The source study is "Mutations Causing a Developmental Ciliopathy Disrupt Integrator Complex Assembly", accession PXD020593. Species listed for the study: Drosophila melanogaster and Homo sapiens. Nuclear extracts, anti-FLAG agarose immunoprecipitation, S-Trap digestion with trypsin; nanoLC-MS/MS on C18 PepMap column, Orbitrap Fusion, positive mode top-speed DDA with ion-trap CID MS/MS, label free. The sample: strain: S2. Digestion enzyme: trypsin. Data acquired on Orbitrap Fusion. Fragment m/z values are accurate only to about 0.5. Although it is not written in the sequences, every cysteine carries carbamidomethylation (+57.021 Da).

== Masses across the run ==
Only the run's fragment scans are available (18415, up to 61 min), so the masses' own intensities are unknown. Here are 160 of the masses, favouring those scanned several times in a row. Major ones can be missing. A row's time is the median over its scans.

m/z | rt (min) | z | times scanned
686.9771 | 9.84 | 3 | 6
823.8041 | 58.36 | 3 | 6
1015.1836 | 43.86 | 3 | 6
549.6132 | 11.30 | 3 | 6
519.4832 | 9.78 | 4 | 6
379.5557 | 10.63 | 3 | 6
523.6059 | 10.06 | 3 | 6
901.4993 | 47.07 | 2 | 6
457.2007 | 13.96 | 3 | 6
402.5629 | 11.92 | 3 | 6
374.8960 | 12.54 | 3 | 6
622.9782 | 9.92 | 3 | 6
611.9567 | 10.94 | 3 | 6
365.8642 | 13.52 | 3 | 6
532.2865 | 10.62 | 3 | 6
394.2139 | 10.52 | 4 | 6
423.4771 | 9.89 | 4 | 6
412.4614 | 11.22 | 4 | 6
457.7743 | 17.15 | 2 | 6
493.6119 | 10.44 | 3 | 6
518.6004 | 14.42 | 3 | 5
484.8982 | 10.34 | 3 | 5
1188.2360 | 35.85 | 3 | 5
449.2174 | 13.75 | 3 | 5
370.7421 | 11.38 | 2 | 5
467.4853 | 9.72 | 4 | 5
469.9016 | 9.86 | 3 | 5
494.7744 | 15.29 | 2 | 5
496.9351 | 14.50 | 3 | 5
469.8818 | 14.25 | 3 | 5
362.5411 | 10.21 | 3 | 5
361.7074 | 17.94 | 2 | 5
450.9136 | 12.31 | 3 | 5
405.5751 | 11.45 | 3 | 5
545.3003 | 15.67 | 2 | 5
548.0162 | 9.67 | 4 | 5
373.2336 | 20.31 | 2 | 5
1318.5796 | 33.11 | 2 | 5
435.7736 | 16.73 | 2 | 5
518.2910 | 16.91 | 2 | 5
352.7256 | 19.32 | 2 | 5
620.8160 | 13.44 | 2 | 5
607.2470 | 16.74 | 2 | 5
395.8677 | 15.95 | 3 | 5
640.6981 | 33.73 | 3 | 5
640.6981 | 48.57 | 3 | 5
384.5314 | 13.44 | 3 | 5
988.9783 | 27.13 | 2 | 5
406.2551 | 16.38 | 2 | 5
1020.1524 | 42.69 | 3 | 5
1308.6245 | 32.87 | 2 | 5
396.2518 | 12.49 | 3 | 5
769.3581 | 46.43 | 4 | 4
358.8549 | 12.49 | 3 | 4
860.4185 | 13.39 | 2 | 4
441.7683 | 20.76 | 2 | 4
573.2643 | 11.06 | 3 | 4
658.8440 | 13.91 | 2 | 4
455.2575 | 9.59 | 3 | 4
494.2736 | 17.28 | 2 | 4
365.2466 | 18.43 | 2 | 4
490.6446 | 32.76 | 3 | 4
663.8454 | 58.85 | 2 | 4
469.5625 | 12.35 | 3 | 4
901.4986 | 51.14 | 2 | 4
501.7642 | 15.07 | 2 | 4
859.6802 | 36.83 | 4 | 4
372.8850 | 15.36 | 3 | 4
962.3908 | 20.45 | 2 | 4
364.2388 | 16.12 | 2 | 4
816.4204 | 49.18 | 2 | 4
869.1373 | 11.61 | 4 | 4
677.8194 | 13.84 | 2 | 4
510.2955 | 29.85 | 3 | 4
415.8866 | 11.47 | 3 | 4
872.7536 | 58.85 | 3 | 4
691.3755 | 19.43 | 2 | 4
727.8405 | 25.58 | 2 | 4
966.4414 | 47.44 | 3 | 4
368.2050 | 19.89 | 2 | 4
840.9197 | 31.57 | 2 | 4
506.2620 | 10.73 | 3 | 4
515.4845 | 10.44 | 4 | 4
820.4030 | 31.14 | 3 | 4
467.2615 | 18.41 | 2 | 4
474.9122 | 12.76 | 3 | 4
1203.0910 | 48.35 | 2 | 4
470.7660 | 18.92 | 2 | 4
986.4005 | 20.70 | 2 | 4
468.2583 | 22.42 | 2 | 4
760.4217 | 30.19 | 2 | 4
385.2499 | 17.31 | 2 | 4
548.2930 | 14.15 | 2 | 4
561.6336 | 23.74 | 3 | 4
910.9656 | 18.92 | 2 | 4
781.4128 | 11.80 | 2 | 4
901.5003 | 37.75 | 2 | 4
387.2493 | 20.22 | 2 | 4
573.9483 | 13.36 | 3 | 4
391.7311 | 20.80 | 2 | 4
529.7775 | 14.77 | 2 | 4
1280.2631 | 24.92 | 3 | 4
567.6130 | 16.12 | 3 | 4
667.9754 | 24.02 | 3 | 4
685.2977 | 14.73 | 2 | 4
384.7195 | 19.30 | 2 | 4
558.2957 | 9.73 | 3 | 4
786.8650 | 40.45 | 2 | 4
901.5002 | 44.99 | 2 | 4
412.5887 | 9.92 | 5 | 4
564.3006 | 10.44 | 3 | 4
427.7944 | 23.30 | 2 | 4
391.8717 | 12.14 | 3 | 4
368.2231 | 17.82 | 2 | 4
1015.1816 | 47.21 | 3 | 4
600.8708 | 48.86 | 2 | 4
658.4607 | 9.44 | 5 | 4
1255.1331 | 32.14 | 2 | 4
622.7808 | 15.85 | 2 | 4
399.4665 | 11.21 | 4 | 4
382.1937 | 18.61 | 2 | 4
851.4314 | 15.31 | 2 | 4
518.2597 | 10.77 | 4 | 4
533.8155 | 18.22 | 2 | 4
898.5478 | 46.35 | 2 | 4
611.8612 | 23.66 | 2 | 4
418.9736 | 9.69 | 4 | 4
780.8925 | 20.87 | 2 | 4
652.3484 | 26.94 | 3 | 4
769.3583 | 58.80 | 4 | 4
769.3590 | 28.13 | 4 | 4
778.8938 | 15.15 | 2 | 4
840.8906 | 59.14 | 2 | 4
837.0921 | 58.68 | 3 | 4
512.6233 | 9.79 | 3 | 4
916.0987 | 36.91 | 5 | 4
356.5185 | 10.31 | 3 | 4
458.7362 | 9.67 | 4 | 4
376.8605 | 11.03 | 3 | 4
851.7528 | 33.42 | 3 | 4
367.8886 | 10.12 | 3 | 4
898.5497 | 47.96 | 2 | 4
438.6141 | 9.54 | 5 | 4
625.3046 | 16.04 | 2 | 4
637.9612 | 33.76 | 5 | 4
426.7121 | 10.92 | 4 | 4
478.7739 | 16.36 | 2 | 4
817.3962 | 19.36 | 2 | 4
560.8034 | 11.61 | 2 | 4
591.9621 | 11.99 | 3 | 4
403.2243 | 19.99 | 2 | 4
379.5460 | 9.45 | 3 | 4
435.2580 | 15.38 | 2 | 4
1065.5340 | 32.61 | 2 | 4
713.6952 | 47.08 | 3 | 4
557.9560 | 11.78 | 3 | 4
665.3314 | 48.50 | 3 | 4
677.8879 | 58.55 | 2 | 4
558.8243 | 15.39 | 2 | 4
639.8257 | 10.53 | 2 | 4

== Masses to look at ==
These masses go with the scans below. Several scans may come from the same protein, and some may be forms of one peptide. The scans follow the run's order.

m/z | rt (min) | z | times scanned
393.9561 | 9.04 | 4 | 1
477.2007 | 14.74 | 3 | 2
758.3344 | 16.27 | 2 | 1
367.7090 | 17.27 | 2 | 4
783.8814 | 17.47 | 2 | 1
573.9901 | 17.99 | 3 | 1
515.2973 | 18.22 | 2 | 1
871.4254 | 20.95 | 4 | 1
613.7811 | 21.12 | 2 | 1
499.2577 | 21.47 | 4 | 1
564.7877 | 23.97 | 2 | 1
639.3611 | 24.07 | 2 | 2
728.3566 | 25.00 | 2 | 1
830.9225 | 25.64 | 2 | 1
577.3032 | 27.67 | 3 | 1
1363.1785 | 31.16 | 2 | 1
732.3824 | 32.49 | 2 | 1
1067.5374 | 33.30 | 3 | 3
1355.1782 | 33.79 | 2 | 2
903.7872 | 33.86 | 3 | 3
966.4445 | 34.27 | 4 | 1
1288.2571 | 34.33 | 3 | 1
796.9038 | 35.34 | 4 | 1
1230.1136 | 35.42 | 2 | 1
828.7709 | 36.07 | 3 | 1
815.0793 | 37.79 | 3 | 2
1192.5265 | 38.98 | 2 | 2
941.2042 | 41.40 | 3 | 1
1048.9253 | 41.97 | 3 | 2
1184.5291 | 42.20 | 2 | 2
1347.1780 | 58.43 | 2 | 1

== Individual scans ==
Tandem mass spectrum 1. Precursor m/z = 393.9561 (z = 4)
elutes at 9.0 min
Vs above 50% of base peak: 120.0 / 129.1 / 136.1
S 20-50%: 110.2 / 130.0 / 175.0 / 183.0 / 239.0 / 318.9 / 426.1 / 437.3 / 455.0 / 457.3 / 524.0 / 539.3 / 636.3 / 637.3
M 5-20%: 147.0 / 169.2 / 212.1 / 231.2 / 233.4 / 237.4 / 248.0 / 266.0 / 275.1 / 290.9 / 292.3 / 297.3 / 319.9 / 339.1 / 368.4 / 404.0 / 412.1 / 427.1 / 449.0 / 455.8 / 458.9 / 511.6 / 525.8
Ion assignments:
imm. H: 110.2
imm. F: 120.0
y1: 175.0
y3: 426.1
y4: 539.3
y5: 636.3
Possible identities:
1) FLQHHHHPINHR | almost certain, 98%
Source protein: LD07728p (Dmel\CG6683, Q9VSL0)

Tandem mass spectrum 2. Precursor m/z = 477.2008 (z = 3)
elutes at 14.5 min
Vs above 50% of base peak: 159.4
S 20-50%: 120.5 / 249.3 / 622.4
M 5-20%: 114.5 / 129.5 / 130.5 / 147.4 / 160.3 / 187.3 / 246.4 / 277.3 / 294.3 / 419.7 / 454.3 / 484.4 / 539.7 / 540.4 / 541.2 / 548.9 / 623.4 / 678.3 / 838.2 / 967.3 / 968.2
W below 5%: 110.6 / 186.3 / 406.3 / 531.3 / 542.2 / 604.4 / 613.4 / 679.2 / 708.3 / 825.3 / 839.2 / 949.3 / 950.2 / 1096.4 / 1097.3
Ion assignments:
imm. F: 120.5
y1 or y2++: 147.4
a2: 159.4
b2: 187.3
y2-NH3: 277.3
y2: 294.3
y6++: 419.7
y3: 454.3
y7++: 484.4
y8-H2O++: 539.7
y4: 541.2
y4 iso1: 542.2
y8++: 548.9
y9-H2O++: 613.4
y9++: 622.4
y5: 678.3
y5 iso1: 679.2
y6: 838.2
y6 iso1: 839.2
y7: 967.3
y7 iso1: 968.2
y8: 1096.4
y8 iso1: 1097.3
Possible identities:
1) SVFEECHSCFK | almost certain, 99%
Source protein: Cytokine-like nuclear factor N-PAC (Ndf, Q8T079)

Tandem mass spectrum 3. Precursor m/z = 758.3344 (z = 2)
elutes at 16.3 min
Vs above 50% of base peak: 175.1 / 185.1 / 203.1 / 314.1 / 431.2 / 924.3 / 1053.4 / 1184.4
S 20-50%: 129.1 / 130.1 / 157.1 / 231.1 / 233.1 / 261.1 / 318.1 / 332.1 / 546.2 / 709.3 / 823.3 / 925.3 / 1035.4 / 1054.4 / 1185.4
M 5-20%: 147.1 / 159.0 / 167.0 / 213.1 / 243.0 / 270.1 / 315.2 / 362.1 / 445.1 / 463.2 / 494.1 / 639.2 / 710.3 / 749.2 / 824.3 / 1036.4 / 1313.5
Ion assignments:
y1-H2O: 129.1
y1-NH3: 130.1
y1: 147.1
a2: 175.1
b2-H2O: 185.1
b2: 203.1
y2-H2O: 243.0
y2: 261.1
b3-H2O: 314.1
y3: 318.1
b3: 332.1
y4: 431.2
b4-H2O: 445.1
b4: 463.2
y5: 546.2
y6: 709.3
y6 iso1: 710.3
precursor-H2O++: 749.2
y7: 823.3
y7 iso1: 824.3
y8: 924.3
y8 iso1: 925.3
y9-H2O: 1035.4
y9-H2O iso1: 1036.4
y9: 1053.4
y9 iso1: 1054.4
y10: 1184.4
y10 iso1: 1185.4
y11: 1313.5
Possible identities:
1) TTEMETNYDLGNK | almost certain, 99%
Source protein: RuvB-like helicase 2 (rept, Q9V3K3)

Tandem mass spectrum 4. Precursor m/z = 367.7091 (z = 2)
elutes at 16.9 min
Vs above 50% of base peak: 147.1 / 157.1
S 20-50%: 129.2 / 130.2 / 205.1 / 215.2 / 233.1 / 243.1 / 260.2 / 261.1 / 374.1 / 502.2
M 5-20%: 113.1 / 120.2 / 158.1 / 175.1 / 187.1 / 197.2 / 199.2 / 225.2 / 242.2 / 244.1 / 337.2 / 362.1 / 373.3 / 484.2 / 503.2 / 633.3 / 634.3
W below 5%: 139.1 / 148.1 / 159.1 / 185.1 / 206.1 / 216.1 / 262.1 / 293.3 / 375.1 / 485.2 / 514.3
Ion assignments: nothing assigned
Possible identities: unidentified

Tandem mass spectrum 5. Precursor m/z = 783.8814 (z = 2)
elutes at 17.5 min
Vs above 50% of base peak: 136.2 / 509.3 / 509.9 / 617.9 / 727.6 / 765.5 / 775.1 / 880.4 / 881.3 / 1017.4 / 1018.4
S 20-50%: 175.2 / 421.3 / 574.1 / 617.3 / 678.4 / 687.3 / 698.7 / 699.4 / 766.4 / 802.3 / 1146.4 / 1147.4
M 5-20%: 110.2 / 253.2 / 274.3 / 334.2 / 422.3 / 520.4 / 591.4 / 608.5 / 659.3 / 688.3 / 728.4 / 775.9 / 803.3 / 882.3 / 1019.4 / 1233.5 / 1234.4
Ion assignments:
imm. H: 110.2
imm. Y: 136.2
y1: 175.2
y2: 274.3
b3: 334.2
y3 or b4: 421.3
y9++: 509.3
y4: 520.4
y10++ or b11++: 574.1
y5: 591.4
y11-H2O++: 608.5
y11++: 617.3
a6: 659.3
y6: 678.4
b6: 687.3
b6 iso1: 688.3
y12++: 698.7
y13++: 727.6
y7: 765.5
y7 iso1: 766.4
precursor-H2O++: 775.1
b7: 802.3
b7 iso1: 803.3
y8: 880.4
y8 iso1: 881.3
y9: 1017.4
y9 iso1: 1018.4
b11 or y10: 1146.4
y11: 1233.5
y11 iso1: 1234.4
Possible identities:
1) LGYSEHDSSAVFVR | almost certain, 99%
Source protein: Cytokine-like nuclear factor N-PAC (Ndf, Q8T079)

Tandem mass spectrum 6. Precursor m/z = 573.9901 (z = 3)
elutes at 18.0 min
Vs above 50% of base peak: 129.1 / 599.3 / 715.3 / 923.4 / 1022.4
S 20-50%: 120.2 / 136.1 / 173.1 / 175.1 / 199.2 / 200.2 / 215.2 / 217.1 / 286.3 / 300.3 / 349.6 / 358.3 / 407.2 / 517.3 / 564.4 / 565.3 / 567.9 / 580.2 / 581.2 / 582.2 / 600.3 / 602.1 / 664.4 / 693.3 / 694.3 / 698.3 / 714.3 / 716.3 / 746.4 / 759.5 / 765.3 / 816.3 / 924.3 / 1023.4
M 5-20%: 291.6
Ion assignments:
imm. F: 120.2
y1: 175.1
b5++: 300.3
b6++: 349.6
y4: 517.3
precursor-H2O+++: 567.9
b5: 599.3
b5 iso1: 600.3
b11++: 602.1
y5: 664.4
b6: 698.3
y6: 765.3
y8: 923.4
y8 iso1: 924.3
y9: 1022.4
y9 iso1: 1023.4
Possible identities:
1) KFVSHVVGTTFQTIR | almost certain, 99%
Source protein: Eukaryotic translation initiation factor 3 subunit K (eIF3k, Q9W2D9)

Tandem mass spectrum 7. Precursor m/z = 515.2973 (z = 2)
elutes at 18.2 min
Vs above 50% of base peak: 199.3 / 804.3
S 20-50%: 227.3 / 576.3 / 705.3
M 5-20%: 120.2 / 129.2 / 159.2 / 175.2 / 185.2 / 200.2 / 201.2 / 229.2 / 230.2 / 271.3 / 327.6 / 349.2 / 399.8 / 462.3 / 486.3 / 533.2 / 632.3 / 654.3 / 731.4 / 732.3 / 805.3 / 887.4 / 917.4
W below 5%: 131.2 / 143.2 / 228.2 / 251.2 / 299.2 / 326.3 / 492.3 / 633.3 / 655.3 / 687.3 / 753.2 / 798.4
Ion assignments:
b2: 143.2
y1: 175.2
a4: 271.3
b4: 299.2
y4: 533.2
y5: 632.3
y5 iso1: 633.3
y6: 731.4
y6 iso1: 732.3
y8: 887.4
Possible identities:
1) AAGVVVQMVR | highly likely, 90%
Source protein: RuvB-like helicase 2 (rept, Q9V3K3)

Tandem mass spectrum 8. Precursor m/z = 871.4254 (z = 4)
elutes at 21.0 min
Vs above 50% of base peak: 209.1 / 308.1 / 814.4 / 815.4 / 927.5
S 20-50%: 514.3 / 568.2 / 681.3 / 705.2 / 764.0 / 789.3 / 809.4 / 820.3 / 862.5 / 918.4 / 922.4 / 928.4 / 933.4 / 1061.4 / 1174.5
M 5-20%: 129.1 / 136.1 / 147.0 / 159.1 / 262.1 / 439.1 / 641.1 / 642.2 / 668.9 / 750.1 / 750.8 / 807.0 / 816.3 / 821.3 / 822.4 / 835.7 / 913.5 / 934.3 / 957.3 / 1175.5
Ion assignments:
imm. Y: 136.1
b2: 209.1
y4: 514.3
b12++: 668.9
b13++: 750.8
y6: 789.3
b14++: 814.4
y14++: 815.4
y7: 918.4
b16++: 927.5
Possible identities:
1) AHRPHGQPQQQAYQLLPPGDCNAEFQPLER | highly likely, 90%
Source protein: glutamine--fructose-6-phosphate transaminase (isomerizing) (Gfat2, Q9VAW3)

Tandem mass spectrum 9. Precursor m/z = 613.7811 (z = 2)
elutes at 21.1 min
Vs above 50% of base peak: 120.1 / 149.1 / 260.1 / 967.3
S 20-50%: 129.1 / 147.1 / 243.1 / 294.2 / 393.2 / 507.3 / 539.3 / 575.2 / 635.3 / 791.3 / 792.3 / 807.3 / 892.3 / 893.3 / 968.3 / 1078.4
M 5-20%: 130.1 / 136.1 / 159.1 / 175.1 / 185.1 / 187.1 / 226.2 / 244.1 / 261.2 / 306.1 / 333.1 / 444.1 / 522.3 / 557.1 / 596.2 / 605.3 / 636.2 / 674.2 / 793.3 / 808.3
Ion assignments:
imm. F: 120.1
y1-H2O: 129.1
y1: 147.1
b2-NH3: 243.1
b2: 260.1
y2: 294.2
y3: 393.2
y4: 522.3
y9-H2O++: 539.3
b5-NH3: 575.2
y5: 635.3
y5 iso1: 636.2
y7: 807.3
y7 iso1: 808.3
y8: 967.3
y8 iso1: 968.3
Possible identities:
1) MQCGDLEVFK | almost certain, 99%
Source protein: Eukaryotic translation initiation factor 3 subunit L (eIF3l, Q9VTU4)

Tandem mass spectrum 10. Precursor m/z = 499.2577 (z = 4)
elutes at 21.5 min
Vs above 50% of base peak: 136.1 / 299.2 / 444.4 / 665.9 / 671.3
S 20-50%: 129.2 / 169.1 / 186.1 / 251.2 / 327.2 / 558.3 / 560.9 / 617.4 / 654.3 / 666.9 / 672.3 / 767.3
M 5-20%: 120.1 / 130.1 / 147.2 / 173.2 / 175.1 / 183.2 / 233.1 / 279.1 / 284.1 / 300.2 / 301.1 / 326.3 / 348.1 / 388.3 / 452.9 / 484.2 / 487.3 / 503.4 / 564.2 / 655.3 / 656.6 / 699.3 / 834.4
Ion assignments:
imm. Y: 136.1
b2-NH3: 169.1
y1: 175.1
b2: 186.1
b3-NH3: 284.1
y5++: 299.2
y12+++: 444.4
y8++: 452.9
y4: 484.2
y9++: 503.4
y10++: 560.9
y11++: 617.4
y6: 654.3
y6 iso1: 655.3
y12++: 665.9
b13++: 699.3
y7: 767.3
Possible identities:
1) GQDYSLPIDTHIGIAHTR | almost certain, 99%
Source protein: glutamine--fructose-6-phosphate transaminase (isomerizing) (Gfat2, Q9VAW3)

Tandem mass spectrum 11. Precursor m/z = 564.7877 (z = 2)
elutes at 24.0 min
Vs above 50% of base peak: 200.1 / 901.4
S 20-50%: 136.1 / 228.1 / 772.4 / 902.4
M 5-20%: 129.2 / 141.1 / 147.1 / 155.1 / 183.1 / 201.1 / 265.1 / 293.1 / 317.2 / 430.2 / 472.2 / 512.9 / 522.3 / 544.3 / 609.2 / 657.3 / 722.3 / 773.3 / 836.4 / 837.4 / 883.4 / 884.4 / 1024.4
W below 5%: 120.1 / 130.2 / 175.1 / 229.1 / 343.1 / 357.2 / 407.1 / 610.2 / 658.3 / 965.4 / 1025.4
Ion assignments:
imm. F: 120.1
y1: 175.1
a2: 265.1
b2: 293.1
b3: 407.1
y4: 522.3
y5: 609.2
y5 iso1: 610.2
y6: 722.3
y7: 836.4
y7 iso1: 837.4
y8: 965.4
Possible identities:
1) YENLSSIFR | highly likely, 90%
Source protein: DNA polymerase delta subunit 2 (PolD2, Q9W088)

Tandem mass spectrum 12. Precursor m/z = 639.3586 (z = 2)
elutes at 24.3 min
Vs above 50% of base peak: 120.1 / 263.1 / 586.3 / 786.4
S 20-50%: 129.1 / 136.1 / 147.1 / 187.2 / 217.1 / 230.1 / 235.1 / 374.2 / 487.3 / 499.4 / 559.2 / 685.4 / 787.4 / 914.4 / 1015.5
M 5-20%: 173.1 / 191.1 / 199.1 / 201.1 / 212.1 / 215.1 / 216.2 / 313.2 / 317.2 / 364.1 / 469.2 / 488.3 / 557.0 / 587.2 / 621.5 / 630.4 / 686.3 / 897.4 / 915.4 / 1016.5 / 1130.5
Ion assignments:
y1-H2O: 129.1
y1: 147.1
a2: 235.1
b2: 263.1
y3: 317.2
b3: 364.1
y4: 374.2
y5-H2O: 469.2
y5: 487.3
y5 iso1: 488.3
y10-H2O++: 499.4
y11-H2O++: 557.0
y6: 586.3
y6 iso1: 587.2
precursor-H2O++: 630.4
y7: 685.4
y7 iso1: 686.3
y8: 786.4
y8 iso1: 787.4
y9-NH3: 897.4
y9: 914.4
y9 iso1: 915.4
y10: 1015.5
y10 iso1: 1016.5
y11: 1130.5
Possible identities:
1) FDTQTVVLGGIK | almost certain, 99%
Source protein: glutamine--fructose-6-phosphate transaminase (isomerizing) (Gfat2, Q9VAW3)

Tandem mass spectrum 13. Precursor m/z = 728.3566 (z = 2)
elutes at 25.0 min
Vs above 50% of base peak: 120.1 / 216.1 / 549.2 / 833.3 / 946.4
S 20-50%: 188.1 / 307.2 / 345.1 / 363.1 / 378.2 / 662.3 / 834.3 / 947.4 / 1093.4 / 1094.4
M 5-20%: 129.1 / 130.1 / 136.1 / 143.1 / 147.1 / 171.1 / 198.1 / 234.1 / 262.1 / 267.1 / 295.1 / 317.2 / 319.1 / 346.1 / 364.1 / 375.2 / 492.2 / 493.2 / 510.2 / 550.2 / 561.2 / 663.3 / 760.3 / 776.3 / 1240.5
Ion assignments:
imm. F: 120.1
y1-H2O: 129.1
y1: 147.1
a2: 188.1
b2-H2O: 198.1
b2: 216.1
y2: 307.2
b3-H2O: 345.1
b3: 363.1
b3 iso1: 364.1
y3: 378.2
y4 or b4-H2O: 492.2
b4: 510.2
y5: 549.2
y5 iso1: 550.2
y6 or b6-H2O: 662.3
y7: 776.3
y8: 833.3
y8 iso1: 834.3
y9: 946.4
y9 iso1: 947.4
y10: 1093.4
y10 iso1: 1094.4
y11: 1240.5
Possible identities:
1) NTFFLGNIGNACK | almost certain, 99%
Source protein: Cytokine-like nuclear factor N-PAC (Ndf, Q8T079)

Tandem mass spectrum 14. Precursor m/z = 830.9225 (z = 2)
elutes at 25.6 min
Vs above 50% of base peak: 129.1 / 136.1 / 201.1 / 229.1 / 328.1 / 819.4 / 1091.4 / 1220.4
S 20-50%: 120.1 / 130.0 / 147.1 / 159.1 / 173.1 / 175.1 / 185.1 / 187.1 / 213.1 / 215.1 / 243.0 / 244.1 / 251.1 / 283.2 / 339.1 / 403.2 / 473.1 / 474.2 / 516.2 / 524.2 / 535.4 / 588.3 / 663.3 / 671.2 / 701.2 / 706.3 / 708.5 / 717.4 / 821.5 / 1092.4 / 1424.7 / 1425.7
Ion assignments:
y1: 175.1
y6: 588.3
y7: 701.2
precursor-H2O++: 821.5
Possible identities:
1) QEAAEGM[Oxidation]LIILAGGDR as its M+1 isotope | less likely, 35%
2) EVSTGPEEDKLTTVR | less likely, 10%
The evidence is split between these peptides.
Source protein: Cytokine-like nuclear factor N-PAC (Ndf, Q8T079), if the peptide is right

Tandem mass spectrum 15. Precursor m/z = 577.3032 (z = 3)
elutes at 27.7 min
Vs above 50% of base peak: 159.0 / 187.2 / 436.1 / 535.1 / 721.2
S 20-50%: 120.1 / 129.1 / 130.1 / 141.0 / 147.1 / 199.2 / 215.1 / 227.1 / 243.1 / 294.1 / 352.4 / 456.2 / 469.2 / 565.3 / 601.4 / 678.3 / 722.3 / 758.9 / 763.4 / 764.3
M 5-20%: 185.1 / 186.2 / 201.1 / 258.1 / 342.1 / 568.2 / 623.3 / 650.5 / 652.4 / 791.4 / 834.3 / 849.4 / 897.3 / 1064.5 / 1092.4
Ion assignments:
imm. F: 120.1
y1-H2O: 129.1
y1: 147.1
a2: 159.0
b2: 187.2
y2: 294.1
y5: 565.3
y10++: 601.4
y6: 678.3
y13-H2O++: 763.4
y7: 791.4
y9: 1064.5
Possible identities:
1) GEQDVHCILIGTIFK | almost certain, 99%
Source protein: DNA polymerase delta subunit 2 (PolD2, Q9W088)

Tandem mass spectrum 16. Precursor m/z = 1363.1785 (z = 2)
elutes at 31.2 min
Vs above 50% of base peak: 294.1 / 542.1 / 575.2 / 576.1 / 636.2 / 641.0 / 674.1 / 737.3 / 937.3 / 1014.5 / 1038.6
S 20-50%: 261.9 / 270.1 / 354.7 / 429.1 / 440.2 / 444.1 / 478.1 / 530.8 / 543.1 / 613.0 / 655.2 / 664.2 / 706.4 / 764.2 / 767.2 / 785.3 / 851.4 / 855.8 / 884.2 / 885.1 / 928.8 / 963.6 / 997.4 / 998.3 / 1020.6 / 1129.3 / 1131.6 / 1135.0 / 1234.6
Ion assignments:
y2: 294.1
b4: 440.2
y5: 636.2
y6: 737.3
y8: 937.3
b9-NH3: 997.4
b9: 1014.5
y9: 1038.6
y11: 1234.6
Possible identities:
1) LVLNM[Oxidation]AENLDQSM[Oxidation]PVTSITNEVFK | highly likely, 90%
Source protein: Cytokine-like nuclear factor N-PAC (Ndf, Q8T079)

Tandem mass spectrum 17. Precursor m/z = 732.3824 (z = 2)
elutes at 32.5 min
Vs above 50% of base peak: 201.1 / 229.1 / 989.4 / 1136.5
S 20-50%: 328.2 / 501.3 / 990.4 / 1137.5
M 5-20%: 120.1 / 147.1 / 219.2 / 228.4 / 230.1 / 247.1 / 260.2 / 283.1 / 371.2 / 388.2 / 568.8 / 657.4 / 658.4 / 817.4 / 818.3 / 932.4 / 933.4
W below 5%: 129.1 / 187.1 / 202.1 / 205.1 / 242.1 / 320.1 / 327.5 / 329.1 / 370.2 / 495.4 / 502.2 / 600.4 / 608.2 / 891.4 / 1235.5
Ion assignments:
imm. F: 120.1
y1-H2O: 129.1
y1: 147.1
a2: 201.1
b2: 229.1
y2-H2O: 242.1
y2: 260.2
b3: 328.2
y3-H2O: 370.2
y3-NH3: 371.2
y3: 388.2
y9++: 495.4
y4: 501.3
y4 iso1: 502.2
y10++: 568.8
y5: 600.4
y6: 657.4
y6 iso1: 658.4
y7: 817.4
y7 iso1: 818.3
y8: 932.4
y8 iso1: 933.4
y9: 989.4
y9 iso1: 990.4
y10: 1136.5
y10 iso1: 1137.5
y11: 1235.5
Possible identities:
1) DLVFGN[Deamidated]CGVLQLK | almost certain, 98%
Source protein: Cytokine-like nuclear factor N-PAC (Ndf, Q8T079)

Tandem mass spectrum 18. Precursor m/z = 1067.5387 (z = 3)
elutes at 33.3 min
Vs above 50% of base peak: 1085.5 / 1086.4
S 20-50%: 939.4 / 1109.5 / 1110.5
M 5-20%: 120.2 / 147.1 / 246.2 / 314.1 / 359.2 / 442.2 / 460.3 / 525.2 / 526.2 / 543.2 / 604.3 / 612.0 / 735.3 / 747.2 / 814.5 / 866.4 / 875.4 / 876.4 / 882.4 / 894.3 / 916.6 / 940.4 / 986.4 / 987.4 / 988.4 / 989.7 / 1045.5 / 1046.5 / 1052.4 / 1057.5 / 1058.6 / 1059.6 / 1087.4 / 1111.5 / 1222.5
Ion assignments:
imm. F: 120.2
y1: 147.1
y2: 246.2
y3: 359.2
y4-H2O or y8++: 442.2
y4: 460.3
b10++: 543.2
y6: 604.3
y12++: 612.0
y7: 735.3
b15++: 814.5
y8: 882.4
b17++: 916.6
y9: 939.4
y9 iso1: 940.4
b9: 986.4
b9 iso1: 987.4
y10: 1052.4
a10: 1057.5
y20++: 1058.6
b10: 1085.5
b10 iso1: 1086.4
y11: 1109.5
y11 iso1: 1110.5
y12: 1222.5
Possible identities:
1) SNTLADRDIVPSEQTFGFLGLGM[Oxidation]MGSTIVK | more likely than not, 75%
2) SNTLADRDIVPSEQTFGFLGLGMM[Oxidation]GSTIVK | less likely, 20%
Too few site-determining ions to place the modification firmly.
Source protein: Cytokine-like nuclear factor N-PAC (Ndf, Q8T079)

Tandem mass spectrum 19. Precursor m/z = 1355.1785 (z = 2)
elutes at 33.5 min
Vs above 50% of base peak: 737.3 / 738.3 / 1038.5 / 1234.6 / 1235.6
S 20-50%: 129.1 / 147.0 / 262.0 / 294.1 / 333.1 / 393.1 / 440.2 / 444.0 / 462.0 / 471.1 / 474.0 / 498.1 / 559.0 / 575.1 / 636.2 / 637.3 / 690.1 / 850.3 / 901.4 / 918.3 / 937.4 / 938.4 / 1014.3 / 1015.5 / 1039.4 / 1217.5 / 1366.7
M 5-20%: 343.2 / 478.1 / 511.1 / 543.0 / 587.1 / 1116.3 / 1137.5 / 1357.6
Compared with scan 16, the neutral mass is about 16.00 Da lighter. Shared peaks include that scan's b4, b9, y2, y5, y6, y8, y9 and y11.
Ion assignments:
y1-H2O: 129.1
y1: 147.0
y2: 294.1
y3: 393.1
b4: 440.2
b5: 587.1
y5: 636.2
y6: 737.3
y6 iso1: 738.3
y7: 850.3
b8: 901.4
y8: 937.4
y8 iso1: 938.4
b9: 1014.3
y9: 1038.5
y9 iso1: 1039.4
y10: 1137.5
y11-NH3: 1217.5
y11: 1234.6
y11 iso1: 1235.6
Possible identities:
1) LVLNM[Oxidation]AENLDQSMPVTSITNEVFK | almost certain, 98%
Source protein: Cytokine-like nuclear factor N-PAC (Ndf, Q8T079)

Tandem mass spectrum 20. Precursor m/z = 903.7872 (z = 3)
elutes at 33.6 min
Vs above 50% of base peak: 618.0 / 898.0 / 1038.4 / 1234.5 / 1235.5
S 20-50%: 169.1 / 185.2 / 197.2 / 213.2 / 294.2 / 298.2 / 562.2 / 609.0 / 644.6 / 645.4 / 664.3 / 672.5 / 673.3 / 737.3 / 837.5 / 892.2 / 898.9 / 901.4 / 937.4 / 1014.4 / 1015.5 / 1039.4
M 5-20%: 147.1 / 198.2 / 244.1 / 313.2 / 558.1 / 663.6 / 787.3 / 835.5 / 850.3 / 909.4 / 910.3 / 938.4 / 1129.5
Same neutral mass as scan 19, in a different charge state and at about the same time. Shared peaks include that scan's b8, b9, y1, y6, y7, y8, y9 and y11.
Ion assignments:
y1: 147.1
a2: 185.2
y3++: 197.2
b2: 213.2
y2 or b5++: 294.2
a3: 298.2
y11++: 618.0
b12++: 672.5
y6: 737.3
b7 or b14++: 787.3
y7: 850.3
precursor-H2O+++: 898.0
b8: 901.4
y8: 937.4
y8 iso1: 938.4
b9: 1014.4
y9: 1038.4
y9 iso1: 1039.4
b10: 1129.5
y11: 1234.5
y11 iso1: 1235.5
Possible identities:
1) LVLNM[Oxidation]AENLDQSMPVTSITNEVFK | almost certain, 98%
Source protein: Cytokine-like nuclear factor N-PAC (Ndf, Q8T079)

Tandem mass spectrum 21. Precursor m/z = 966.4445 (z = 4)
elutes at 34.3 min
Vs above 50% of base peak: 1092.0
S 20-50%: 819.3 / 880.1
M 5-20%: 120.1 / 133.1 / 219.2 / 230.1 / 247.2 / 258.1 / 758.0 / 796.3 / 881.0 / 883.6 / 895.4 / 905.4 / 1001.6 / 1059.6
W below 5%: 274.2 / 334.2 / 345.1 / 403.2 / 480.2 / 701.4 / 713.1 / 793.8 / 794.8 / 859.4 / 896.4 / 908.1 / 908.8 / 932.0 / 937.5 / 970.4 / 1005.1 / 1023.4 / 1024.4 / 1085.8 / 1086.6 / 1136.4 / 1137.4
Ion assignments:
a2: 219.2
b2-NH3: 230.1
b2: 247.2
y2: 274.2
b3: 334.2
y3: 403.2
y6: 796.3
y14++: 880.1
y7: 895.4
y7 iso1: 896.4
y16++: 1001.6
y8: 1023.4
y8 iso1: 1024.4
y27+++: 1059.6
y9: 1136.4
y9 iso1: 1137.4
Possible identities:
1) FVSPCPPAVDAPMDDYVKDPMEHQLQVFMDEVR | almost certain, 99%
Source protein: Eukaryotic translation initiation factor 3 subunit L (eIF3l, Q9VTU4)

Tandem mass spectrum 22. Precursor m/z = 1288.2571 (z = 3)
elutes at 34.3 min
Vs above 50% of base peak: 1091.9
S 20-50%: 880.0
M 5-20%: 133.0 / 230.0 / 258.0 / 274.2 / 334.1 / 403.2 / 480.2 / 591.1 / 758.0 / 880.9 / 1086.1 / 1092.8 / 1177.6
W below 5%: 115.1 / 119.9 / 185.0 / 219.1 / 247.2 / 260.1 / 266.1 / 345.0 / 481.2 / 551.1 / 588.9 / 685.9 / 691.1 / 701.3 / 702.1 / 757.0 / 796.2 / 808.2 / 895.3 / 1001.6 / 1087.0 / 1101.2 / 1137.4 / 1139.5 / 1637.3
The same neutral mass as scan 21, in a different charge state and at about the same time. Recurring here: scan 21's b2, b3, y2, y3, y6, y7, y14++ and y16++.
Ion assignments:
a2: 219.1
b2: 247.2
y2: 274.2
b3: 334.1
y3: 403.2
b5: 591.1
y6: 796.2
y14++: 880.0
y7: 895.3
y16++: 1001.6
y28+++: 1091.9
y30+++: 1177.6
y28++: 1637.3
Possible identities:
1) FVSPCPPAVDAPMDDYVKDPMEHQLQVFMDEVR | highly likely, 90%
Source protein: Eukaryotic translation initiation factor 3 subunit L (eIF3l, Q9VTU4)

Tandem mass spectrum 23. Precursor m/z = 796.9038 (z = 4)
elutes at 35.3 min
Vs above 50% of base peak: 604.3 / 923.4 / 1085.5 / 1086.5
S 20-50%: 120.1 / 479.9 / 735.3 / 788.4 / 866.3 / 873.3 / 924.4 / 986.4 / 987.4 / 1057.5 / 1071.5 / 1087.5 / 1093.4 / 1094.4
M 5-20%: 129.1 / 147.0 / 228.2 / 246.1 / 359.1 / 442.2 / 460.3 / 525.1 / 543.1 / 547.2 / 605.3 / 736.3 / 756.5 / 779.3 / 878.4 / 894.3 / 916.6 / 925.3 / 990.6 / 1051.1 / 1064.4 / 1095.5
Ion assignments:
imm. F: 120.1
y1-H2O: 129.1
y1: 147.0
y2-H2O: 228.2
y2: 246.1
y3: 359.1
y4-H2O: 442.2
y4: 460.3
b10++: 543.1
y5: 547.2
y6: 604.3
y6 iso1: 605.3
y7: 735.3
y7 iso1: 736.3
y15++: 779.3
y8: 866.3
b8: 873.3
y17++ or y25-H2O+++: 894.3
b17++: 916.6
y9: 923.4
y9 iso1: 924.4
b9: 986.4
b9 iso1: 987.4
a10: 1057.5
b10: 1085.5
b10 iso1: 1086.5
y11: 1093.4
y11 iso1: 1094.4
Possible identities:
1) SNTLADRDIVPSEQTFGFLGLGMMGSTIVK | almost certain, 99%
Source protein: Cytokine-like nuclear factor N-PAC (Ndf, Q8T079)

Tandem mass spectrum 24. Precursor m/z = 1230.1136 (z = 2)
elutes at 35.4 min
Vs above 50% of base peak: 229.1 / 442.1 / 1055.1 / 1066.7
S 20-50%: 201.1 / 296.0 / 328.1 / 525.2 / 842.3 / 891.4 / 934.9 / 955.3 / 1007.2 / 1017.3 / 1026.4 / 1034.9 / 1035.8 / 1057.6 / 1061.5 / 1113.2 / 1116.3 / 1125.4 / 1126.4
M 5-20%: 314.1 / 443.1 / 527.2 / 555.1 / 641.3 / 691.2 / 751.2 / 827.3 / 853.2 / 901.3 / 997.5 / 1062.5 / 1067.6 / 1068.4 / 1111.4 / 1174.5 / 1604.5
Ion assignments:
a2: 201.1
b2: 229.1
b3: 328.1
b6: 641.3
b7-H2O or y7: 751.2
a8: 842.3
b8-NH3: 853.2
y9: 955.3
b9: 1017.3
y20++: 1066.7
y21++: 1116.3
y11: 1125.4
Possible identities:
1) DIVPSEQTFGFLGLGM[Oxidation]M[Oxidation]GSTIVK | highly likely, 90%
Source protein: Cytokine-like nuclear factor N-PAC (Ndf, Q8T079)

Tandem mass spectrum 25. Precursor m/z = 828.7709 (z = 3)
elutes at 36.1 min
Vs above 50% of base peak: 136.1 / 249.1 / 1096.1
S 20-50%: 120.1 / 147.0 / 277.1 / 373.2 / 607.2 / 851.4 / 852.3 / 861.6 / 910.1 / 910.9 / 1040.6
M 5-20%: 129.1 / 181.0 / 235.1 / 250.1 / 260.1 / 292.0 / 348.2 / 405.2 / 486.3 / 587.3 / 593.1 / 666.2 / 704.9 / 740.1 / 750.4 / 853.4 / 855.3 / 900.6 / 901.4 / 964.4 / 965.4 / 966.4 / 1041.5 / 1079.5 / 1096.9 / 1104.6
Ion assignments:
imm. F: 120.1
y1-H2O: 129.1
imm. Y: 136.1
y1: 147.0
a2: 249.1
y2: 260.1
b2: 277.1
y3: 373.2
b3: 405.2
y4: 486.3
y5: 587.3
y15+++: 607.2
b5: 666.2
y6: 750.4
y7: 851.4
y7 iso1: 852.3
y14++: 861.6
y15-NH3++ or y15-H2O++: 901.4
y15++: 910.1
y8: 964.4
y17++: 1040.6
y9: 1079.5
y18++: 1104.6
Possible identities:
1) LYQFNPHMLNFDITYTILLK | almost certain, 99%
Source protein: Eukaryotic translation initiation factor 3 subunit K (eIF3k, Q9W2D9)

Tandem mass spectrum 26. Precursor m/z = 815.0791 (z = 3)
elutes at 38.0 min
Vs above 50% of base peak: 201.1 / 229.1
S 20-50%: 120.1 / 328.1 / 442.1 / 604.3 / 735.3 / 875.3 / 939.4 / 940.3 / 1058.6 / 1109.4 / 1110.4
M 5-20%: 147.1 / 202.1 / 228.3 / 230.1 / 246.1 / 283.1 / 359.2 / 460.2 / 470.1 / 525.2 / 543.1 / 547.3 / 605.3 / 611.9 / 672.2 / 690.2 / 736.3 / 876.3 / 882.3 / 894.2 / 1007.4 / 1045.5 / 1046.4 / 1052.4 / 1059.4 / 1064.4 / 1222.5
Compared with scan 24, the neutral mass is about 16.00 Da lighter. The peaks in common include that scan's b2 and b3. Shifted by that mass, divided by the ion's charge: scan 24's y9 to 939.4, y11 to 1109.4, y20++ to 1058.6.
Ion assignments:
imm. F: 120.1
y1: 147.1
a2: 201.1
b2: 229.1
y2: 246.1
b3: 328.1
y3: 359.2
y8++: 442.1
y4: 460.2
y9++: 470.1
y5: 547.3
y6: 604.3
y6 iso1: 605.3
y12++: 611.9
y7: 735.3
y7 iso1: 736.3
y8: 882.3
y9: 939.4
y9 iso1: 940.3
y10: 1052.4
y20++: 1058.6
y11: 1109.4
y11 iso1: 1110.4
y12: 1222.5
Possible identities:
1) DIVPSEQTFGFLGLGM[Oxidation]MGSTIVK | highly likely, 95%
2) DIVPSEQTFGFLGLGMM[Oxidation]GSTIVK | less likely, 5%
Too few site-determining ions to place the modification firmly.
Source protein: Cytokine-like nuclear factor N-PAC (Ndf, Q8T079)

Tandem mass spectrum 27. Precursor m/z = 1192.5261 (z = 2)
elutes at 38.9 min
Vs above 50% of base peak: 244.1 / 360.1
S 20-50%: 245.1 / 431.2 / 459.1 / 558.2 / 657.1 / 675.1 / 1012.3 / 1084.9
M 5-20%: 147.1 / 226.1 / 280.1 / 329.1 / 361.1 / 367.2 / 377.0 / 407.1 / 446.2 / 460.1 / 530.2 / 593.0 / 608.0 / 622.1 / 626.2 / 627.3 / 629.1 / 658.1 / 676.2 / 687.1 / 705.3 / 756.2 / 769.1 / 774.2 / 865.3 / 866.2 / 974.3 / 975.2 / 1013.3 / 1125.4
Ion assignments:
y1: 147.1
y2-H2O: 226.1
y2: 244.1
y4: 446.2
b5-H2O: 558.2
b6-H2O: 657.1
b6: 675.1
b6 iso1: 676.2
y6-H2O: 687.1
y6: 705.3
b7-H2O: 756.2
b7: 774.2
y7: 865.3
y7 iso1: 866.2
b9: 974.3
y8: 1012.3
y8 iso1: 1013.3
y9: 1125.4
Possible identities:
1) DTPM[Oxidation]DVVEAADVIFCCVSDPK | almost certain, 99%
Source protein: Cytokine-like nuclear factor N-PAC (Ndf, Q8T079)

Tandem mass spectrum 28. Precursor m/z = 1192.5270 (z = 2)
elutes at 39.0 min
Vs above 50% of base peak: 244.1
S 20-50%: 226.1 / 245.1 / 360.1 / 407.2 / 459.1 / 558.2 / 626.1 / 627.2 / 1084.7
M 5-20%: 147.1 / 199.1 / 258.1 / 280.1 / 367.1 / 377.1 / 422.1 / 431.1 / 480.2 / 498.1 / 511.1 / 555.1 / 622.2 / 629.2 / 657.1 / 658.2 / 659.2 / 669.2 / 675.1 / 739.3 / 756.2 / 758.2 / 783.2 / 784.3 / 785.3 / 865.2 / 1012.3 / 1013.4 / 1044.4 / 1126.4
The same precursor as scan 27 and at about the same time. The peaks in common include that scan's b6, y1, y2, y7 and y8.
Ion assignments:
y1: 147.1
b2-H2O: 199.1
y2-H2O: 226.1
y2: 244.1
b5-H2O: 558.2
b6-H2O: 657.1
b6: 675.1
b7-H2O: 756.2
y7: 865.2
y8: 1012.3
y8 iso1: 1013.4
y19++: 1084.7
Possible identities:
1) DTPM[Oxidation]DVVEAADVIFCCVSDPK | highly likely, 90%
Source protein: Cytokine-like nuclear factor N-PAC (Ndf, Q8T079)

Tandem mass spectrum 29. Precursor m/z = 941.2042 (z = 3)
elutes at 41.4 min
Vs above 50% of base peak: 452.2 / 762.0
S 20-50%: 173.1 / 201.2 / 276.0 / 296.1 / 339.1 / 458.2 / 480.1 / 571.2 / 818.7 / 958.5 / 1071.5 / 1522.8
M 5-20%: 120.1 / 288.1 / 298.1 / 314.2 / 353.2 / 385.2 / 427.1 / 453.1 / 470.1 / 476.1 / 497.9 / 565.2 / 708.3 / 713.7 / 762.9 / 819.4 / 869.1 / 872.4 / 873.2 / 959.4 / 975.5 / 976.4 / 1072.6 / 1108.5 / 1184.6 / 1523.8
Ion assignments:
a2: 173.1
y2: 288.1
b3-H2O: 298.1
y4: 458.2
b4: 476.1
b5-H2O or y5: 571.2
y6: 708.3
y12++: 713.7
y13++: 762.0
y14++: 818.7
y8: 958.5
y8 iso1: 959.4
y17++: 975.5
y9: 1071.5
y9 iso1: 1072.6
y20-NH3++ or y20-H2O++: 1108.5
y10: 1184.6
y13: 1522.8
y13 iso1: 1523.8
Possible identities:
1) TVDCLQGVLTVIPLQLLSYHIAVLR | almost certain, 99%
Source protein: glutamine--fructose-6-phosphate transaminase (isomerizing) (Gfat2, Q9VAW3)

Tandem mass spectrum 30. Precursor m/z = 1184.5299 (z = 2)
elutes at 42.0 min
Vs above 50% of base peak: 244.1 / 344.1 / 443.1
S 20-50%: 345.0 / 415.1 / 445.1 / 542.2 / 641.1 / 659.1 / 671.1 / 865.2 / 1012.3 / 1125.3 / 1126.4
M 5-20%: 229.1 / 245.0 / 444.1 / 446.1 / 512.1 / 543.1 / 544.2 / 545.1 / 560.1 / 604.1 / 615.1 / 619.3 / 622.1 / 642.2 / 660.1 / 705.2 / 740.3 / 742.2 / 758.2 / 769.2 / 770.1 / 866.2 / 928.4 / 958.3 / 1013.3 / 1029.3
Compared with scan 27, this peptide measures about 15.99 Da lighter. Shared peaks include scan 27's y2, y4, y6, y7, y8 and y9. Shifted by that mass: that scan's b6 to 659.1, b7 to 758.2, b9 to 958.3.
Ion assignments:
y2: 244.1
b4: 445.1
y4: 446.1
b5-H2O: 542.2
b5-H2O iso1: 543.1
b5: 560.1
b6-H2O: 641.1
b6-H2O iso1: 642.2
b6: 659.1
b6 iso1: 660.1
y6: 705.2
b7-H2O: 740.3
b7: 758.2
y7: 865.2
y7 iso1: 866.2
b9: 958.3
y8: 1012.3
y8 iso1: 1013.3
b10: 1029.3
y9: 1125.3
y9 iso1: 1126.4
Possible identities:
1) DTPMDVVEAADVIFCCVSDPK | almost certain, 99%
Source protein: Cytokine-like nuclear factor N-PAC (Ndf, Q8T079)

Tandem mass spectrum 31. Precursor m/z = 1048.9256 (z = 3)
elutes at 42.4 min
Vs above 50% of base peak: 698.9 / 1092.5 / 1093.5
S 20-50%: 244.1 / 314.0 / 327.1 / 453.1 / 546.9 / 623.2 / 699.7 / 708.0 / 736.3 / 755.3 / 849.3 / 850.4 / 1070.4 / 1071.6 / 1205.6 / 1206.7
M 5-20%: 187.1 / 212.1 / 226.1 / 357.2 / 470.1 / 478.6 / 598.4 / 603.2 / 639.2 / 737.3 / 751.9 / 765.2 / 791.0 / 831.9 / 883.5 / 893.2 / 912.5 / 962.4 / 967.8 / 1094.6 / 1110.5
Ion assignments: nothing assigned
Possible identities: not identified

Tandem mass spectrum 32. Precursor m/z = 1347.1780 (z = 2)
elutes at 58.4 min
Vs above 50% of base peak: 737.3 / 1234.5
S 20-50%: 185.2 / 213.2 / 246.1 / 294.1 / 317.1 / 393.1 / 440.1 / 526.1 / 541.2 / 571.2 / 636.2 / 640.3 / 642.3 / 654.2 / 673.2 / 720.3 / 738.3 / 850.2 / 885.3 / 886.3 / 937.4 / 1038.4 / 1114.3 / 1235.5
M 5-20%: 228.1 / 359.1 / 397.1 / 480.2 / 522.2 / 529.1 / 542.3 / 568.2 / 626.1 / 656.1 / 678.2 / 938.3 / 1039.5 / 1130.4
Compared with scan 20, the neutral mass is about 16.00 Da lighter. The peaks in common include scan 20's y6, y7, y8, y9 and y11. Shifted by that mass: scan 20's b8 to 885.3.
Ion assignments:
a2: 185.2
y2: 294.1
y3: 393.1
b4: 440.1
y4: 522.2
b5: 571.2
y5: 636.2
b6: 642.3
y6: 737.3
y6 iso1: 738.3
y7: 850.2
b8: 885.3
y8: 937.4
y8 iso1: 938.3
y9: 1038.4
y9 iso1: 1039.5
y11: 1234.5
y11 iso1: 1235.5
Possible identities:
1) LVLNMAENLDQSMPVTSITNEVFK | almost certain, 99%
Source protein: Cytokine-like nuclear factor N-PAC (Ndf, Q8T079)

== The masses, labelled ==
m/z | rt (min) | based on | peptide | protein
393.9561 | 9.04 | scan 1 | FLQHHHHPINHR | LD07728p (Q9VSL0)
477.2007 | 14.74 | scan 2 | SVFEECHSCFK | Ndf
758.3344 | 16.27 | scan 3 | TTEMETNYDLGNK | rept
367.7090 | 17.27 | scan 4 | unassigned | -
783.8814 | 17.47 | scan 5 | LGYSEHDSSAVFVR | Ndf
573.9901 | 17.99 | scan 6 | KFVSHVVGTTFQTIR | eIF3k
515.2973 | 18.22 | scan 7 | AAGVVVQMVR | rept
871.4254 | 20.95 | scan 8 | AHRPHGQPQQQAYQLLPPGDCNAEFQPLER | Gfat2
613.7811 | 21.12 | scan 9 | MQCGDLEVFK | eIF3l
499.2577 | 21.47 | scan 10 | GQDYSLPIDTHIGIAHTR | Gfat2
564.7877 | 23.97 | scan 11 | YENLSSIFR | PolD2
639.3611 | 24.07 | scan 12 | FDTQTVVLGGIK | Gfat2
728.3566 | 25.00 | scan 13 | NTFFLGNIGNACK | Ndf
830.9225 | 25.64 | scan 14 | QEAAEGM[Oxidation]LIILAGGDR as its M+1 isotope (only a guess) | Ndf, if the peptide is right
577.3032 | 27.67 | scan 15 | GEQDVHCILIGTIFK | PolD2
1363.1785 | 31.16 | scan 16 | LVLNM[Oxidation]AENLDQSM[Oxidation]PVTSITNEVFK | Ndf
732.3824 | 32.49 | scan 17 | DLVFGN[Deamidated]CGVLQLK | Ndf
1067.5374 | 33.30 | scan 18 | SNTLADRDIVPSEQTFGFLGLGM[Oxidation]MGSTIVK (site uncertain) | Ndf
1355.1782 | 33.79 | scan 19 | LVLNM[Oxidation]AENLDQSMPVTSITNEVFK | Ndf
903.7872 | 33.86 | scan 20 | LVLNM[Oxidation]AENLDQSMPVTSITNEVFK | Ndf
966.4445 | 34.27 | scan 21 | FVSPCPPAVDAPMDDYVKDPMEHQLQVFMDEVR | eIF3l
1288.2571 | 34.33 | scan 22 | FVSPCPPAVDAPMDDYVKDPMEHQLQVFMDEVR | eIF3l
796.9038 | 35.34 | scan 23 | SNTLADRDIVPSEQTFGFLGLGMMGSTIVK | Ndf
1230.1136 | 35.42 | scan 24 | DIVPSEQTFGFLGLGM[Oxidation]M[Oxidation]GSTIVK | Ndf
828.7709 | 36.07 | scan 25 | LYQFNPHMLNFDITYTILLK | eIF3k
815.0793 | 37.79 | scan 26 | DIVPSEQTFGFLGLGM[Oxidation]MGSTIVK (site uncertain) | Ndf
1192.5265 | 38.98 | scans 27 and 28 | DTPM[Oxidation]DVVEAADVIFCCVSDPK | Ndf
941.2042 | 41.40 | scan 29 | TVDCLQGVLTVIPLQLLSYHIAVLR | Gfat2
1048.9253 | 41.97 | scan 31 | unassigned | -
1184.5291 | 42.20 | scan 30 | DTPMDVVEAADVIFCCVSDPK | Ndf
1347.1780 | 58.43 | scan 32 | LVLNMAENLDQSMPVTSITNEVFK | Ndf

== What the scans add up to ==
- Scans 2, 5, 13, 16, 17, 18, 19, 20, 23, 24, 26, 27, 28, 30 and 32: 8 peptides of Cytokine-like nuclear factor N-PAC (Ndf, Q8T079). These scans cover residues 303-332, 363-383, 387-399, 457-467, 472-484, 558-581 and 586-599 of its 602 residues. Scan 14 may belong here too.
- Scans 3 and 7: 2 peptides of RuvB-like helicase 2 (rept, Q9V3K3). These scans cover residues 51-60 and 161-173 of its 481 residues.
- Scans 6 and 25: 2 peptides of Eukaryotic translation initiation factor 3 subunit K (eIF3k, Q9W2D9). These scans cover residues 57-76 and 144-158 of its 222 residues.
- Scans 8, 10, 12 and 29: 4 peptides of glutamine--fructose-6-phosphate transaminase (isomerizing) (Gfat2, Q9VAW3). These scans cover residues 75-92, 224-253, 348-359 and 642-666 of its 683 residues.
- Scans 9, 21 and 22: 2 peptides of Eukaryotic translation initiation factor 3 subunit L (eIF3l, Q9VTU4). These scans cover residues 373-382 and 392-424 of its 539 residues.
- Scans 11 and 15: 2 peptides of DNA polymerase delta subunit 2 (PolD2, Q9W088). These scans cover residues 9-17 and 64-78 of its 431 residues.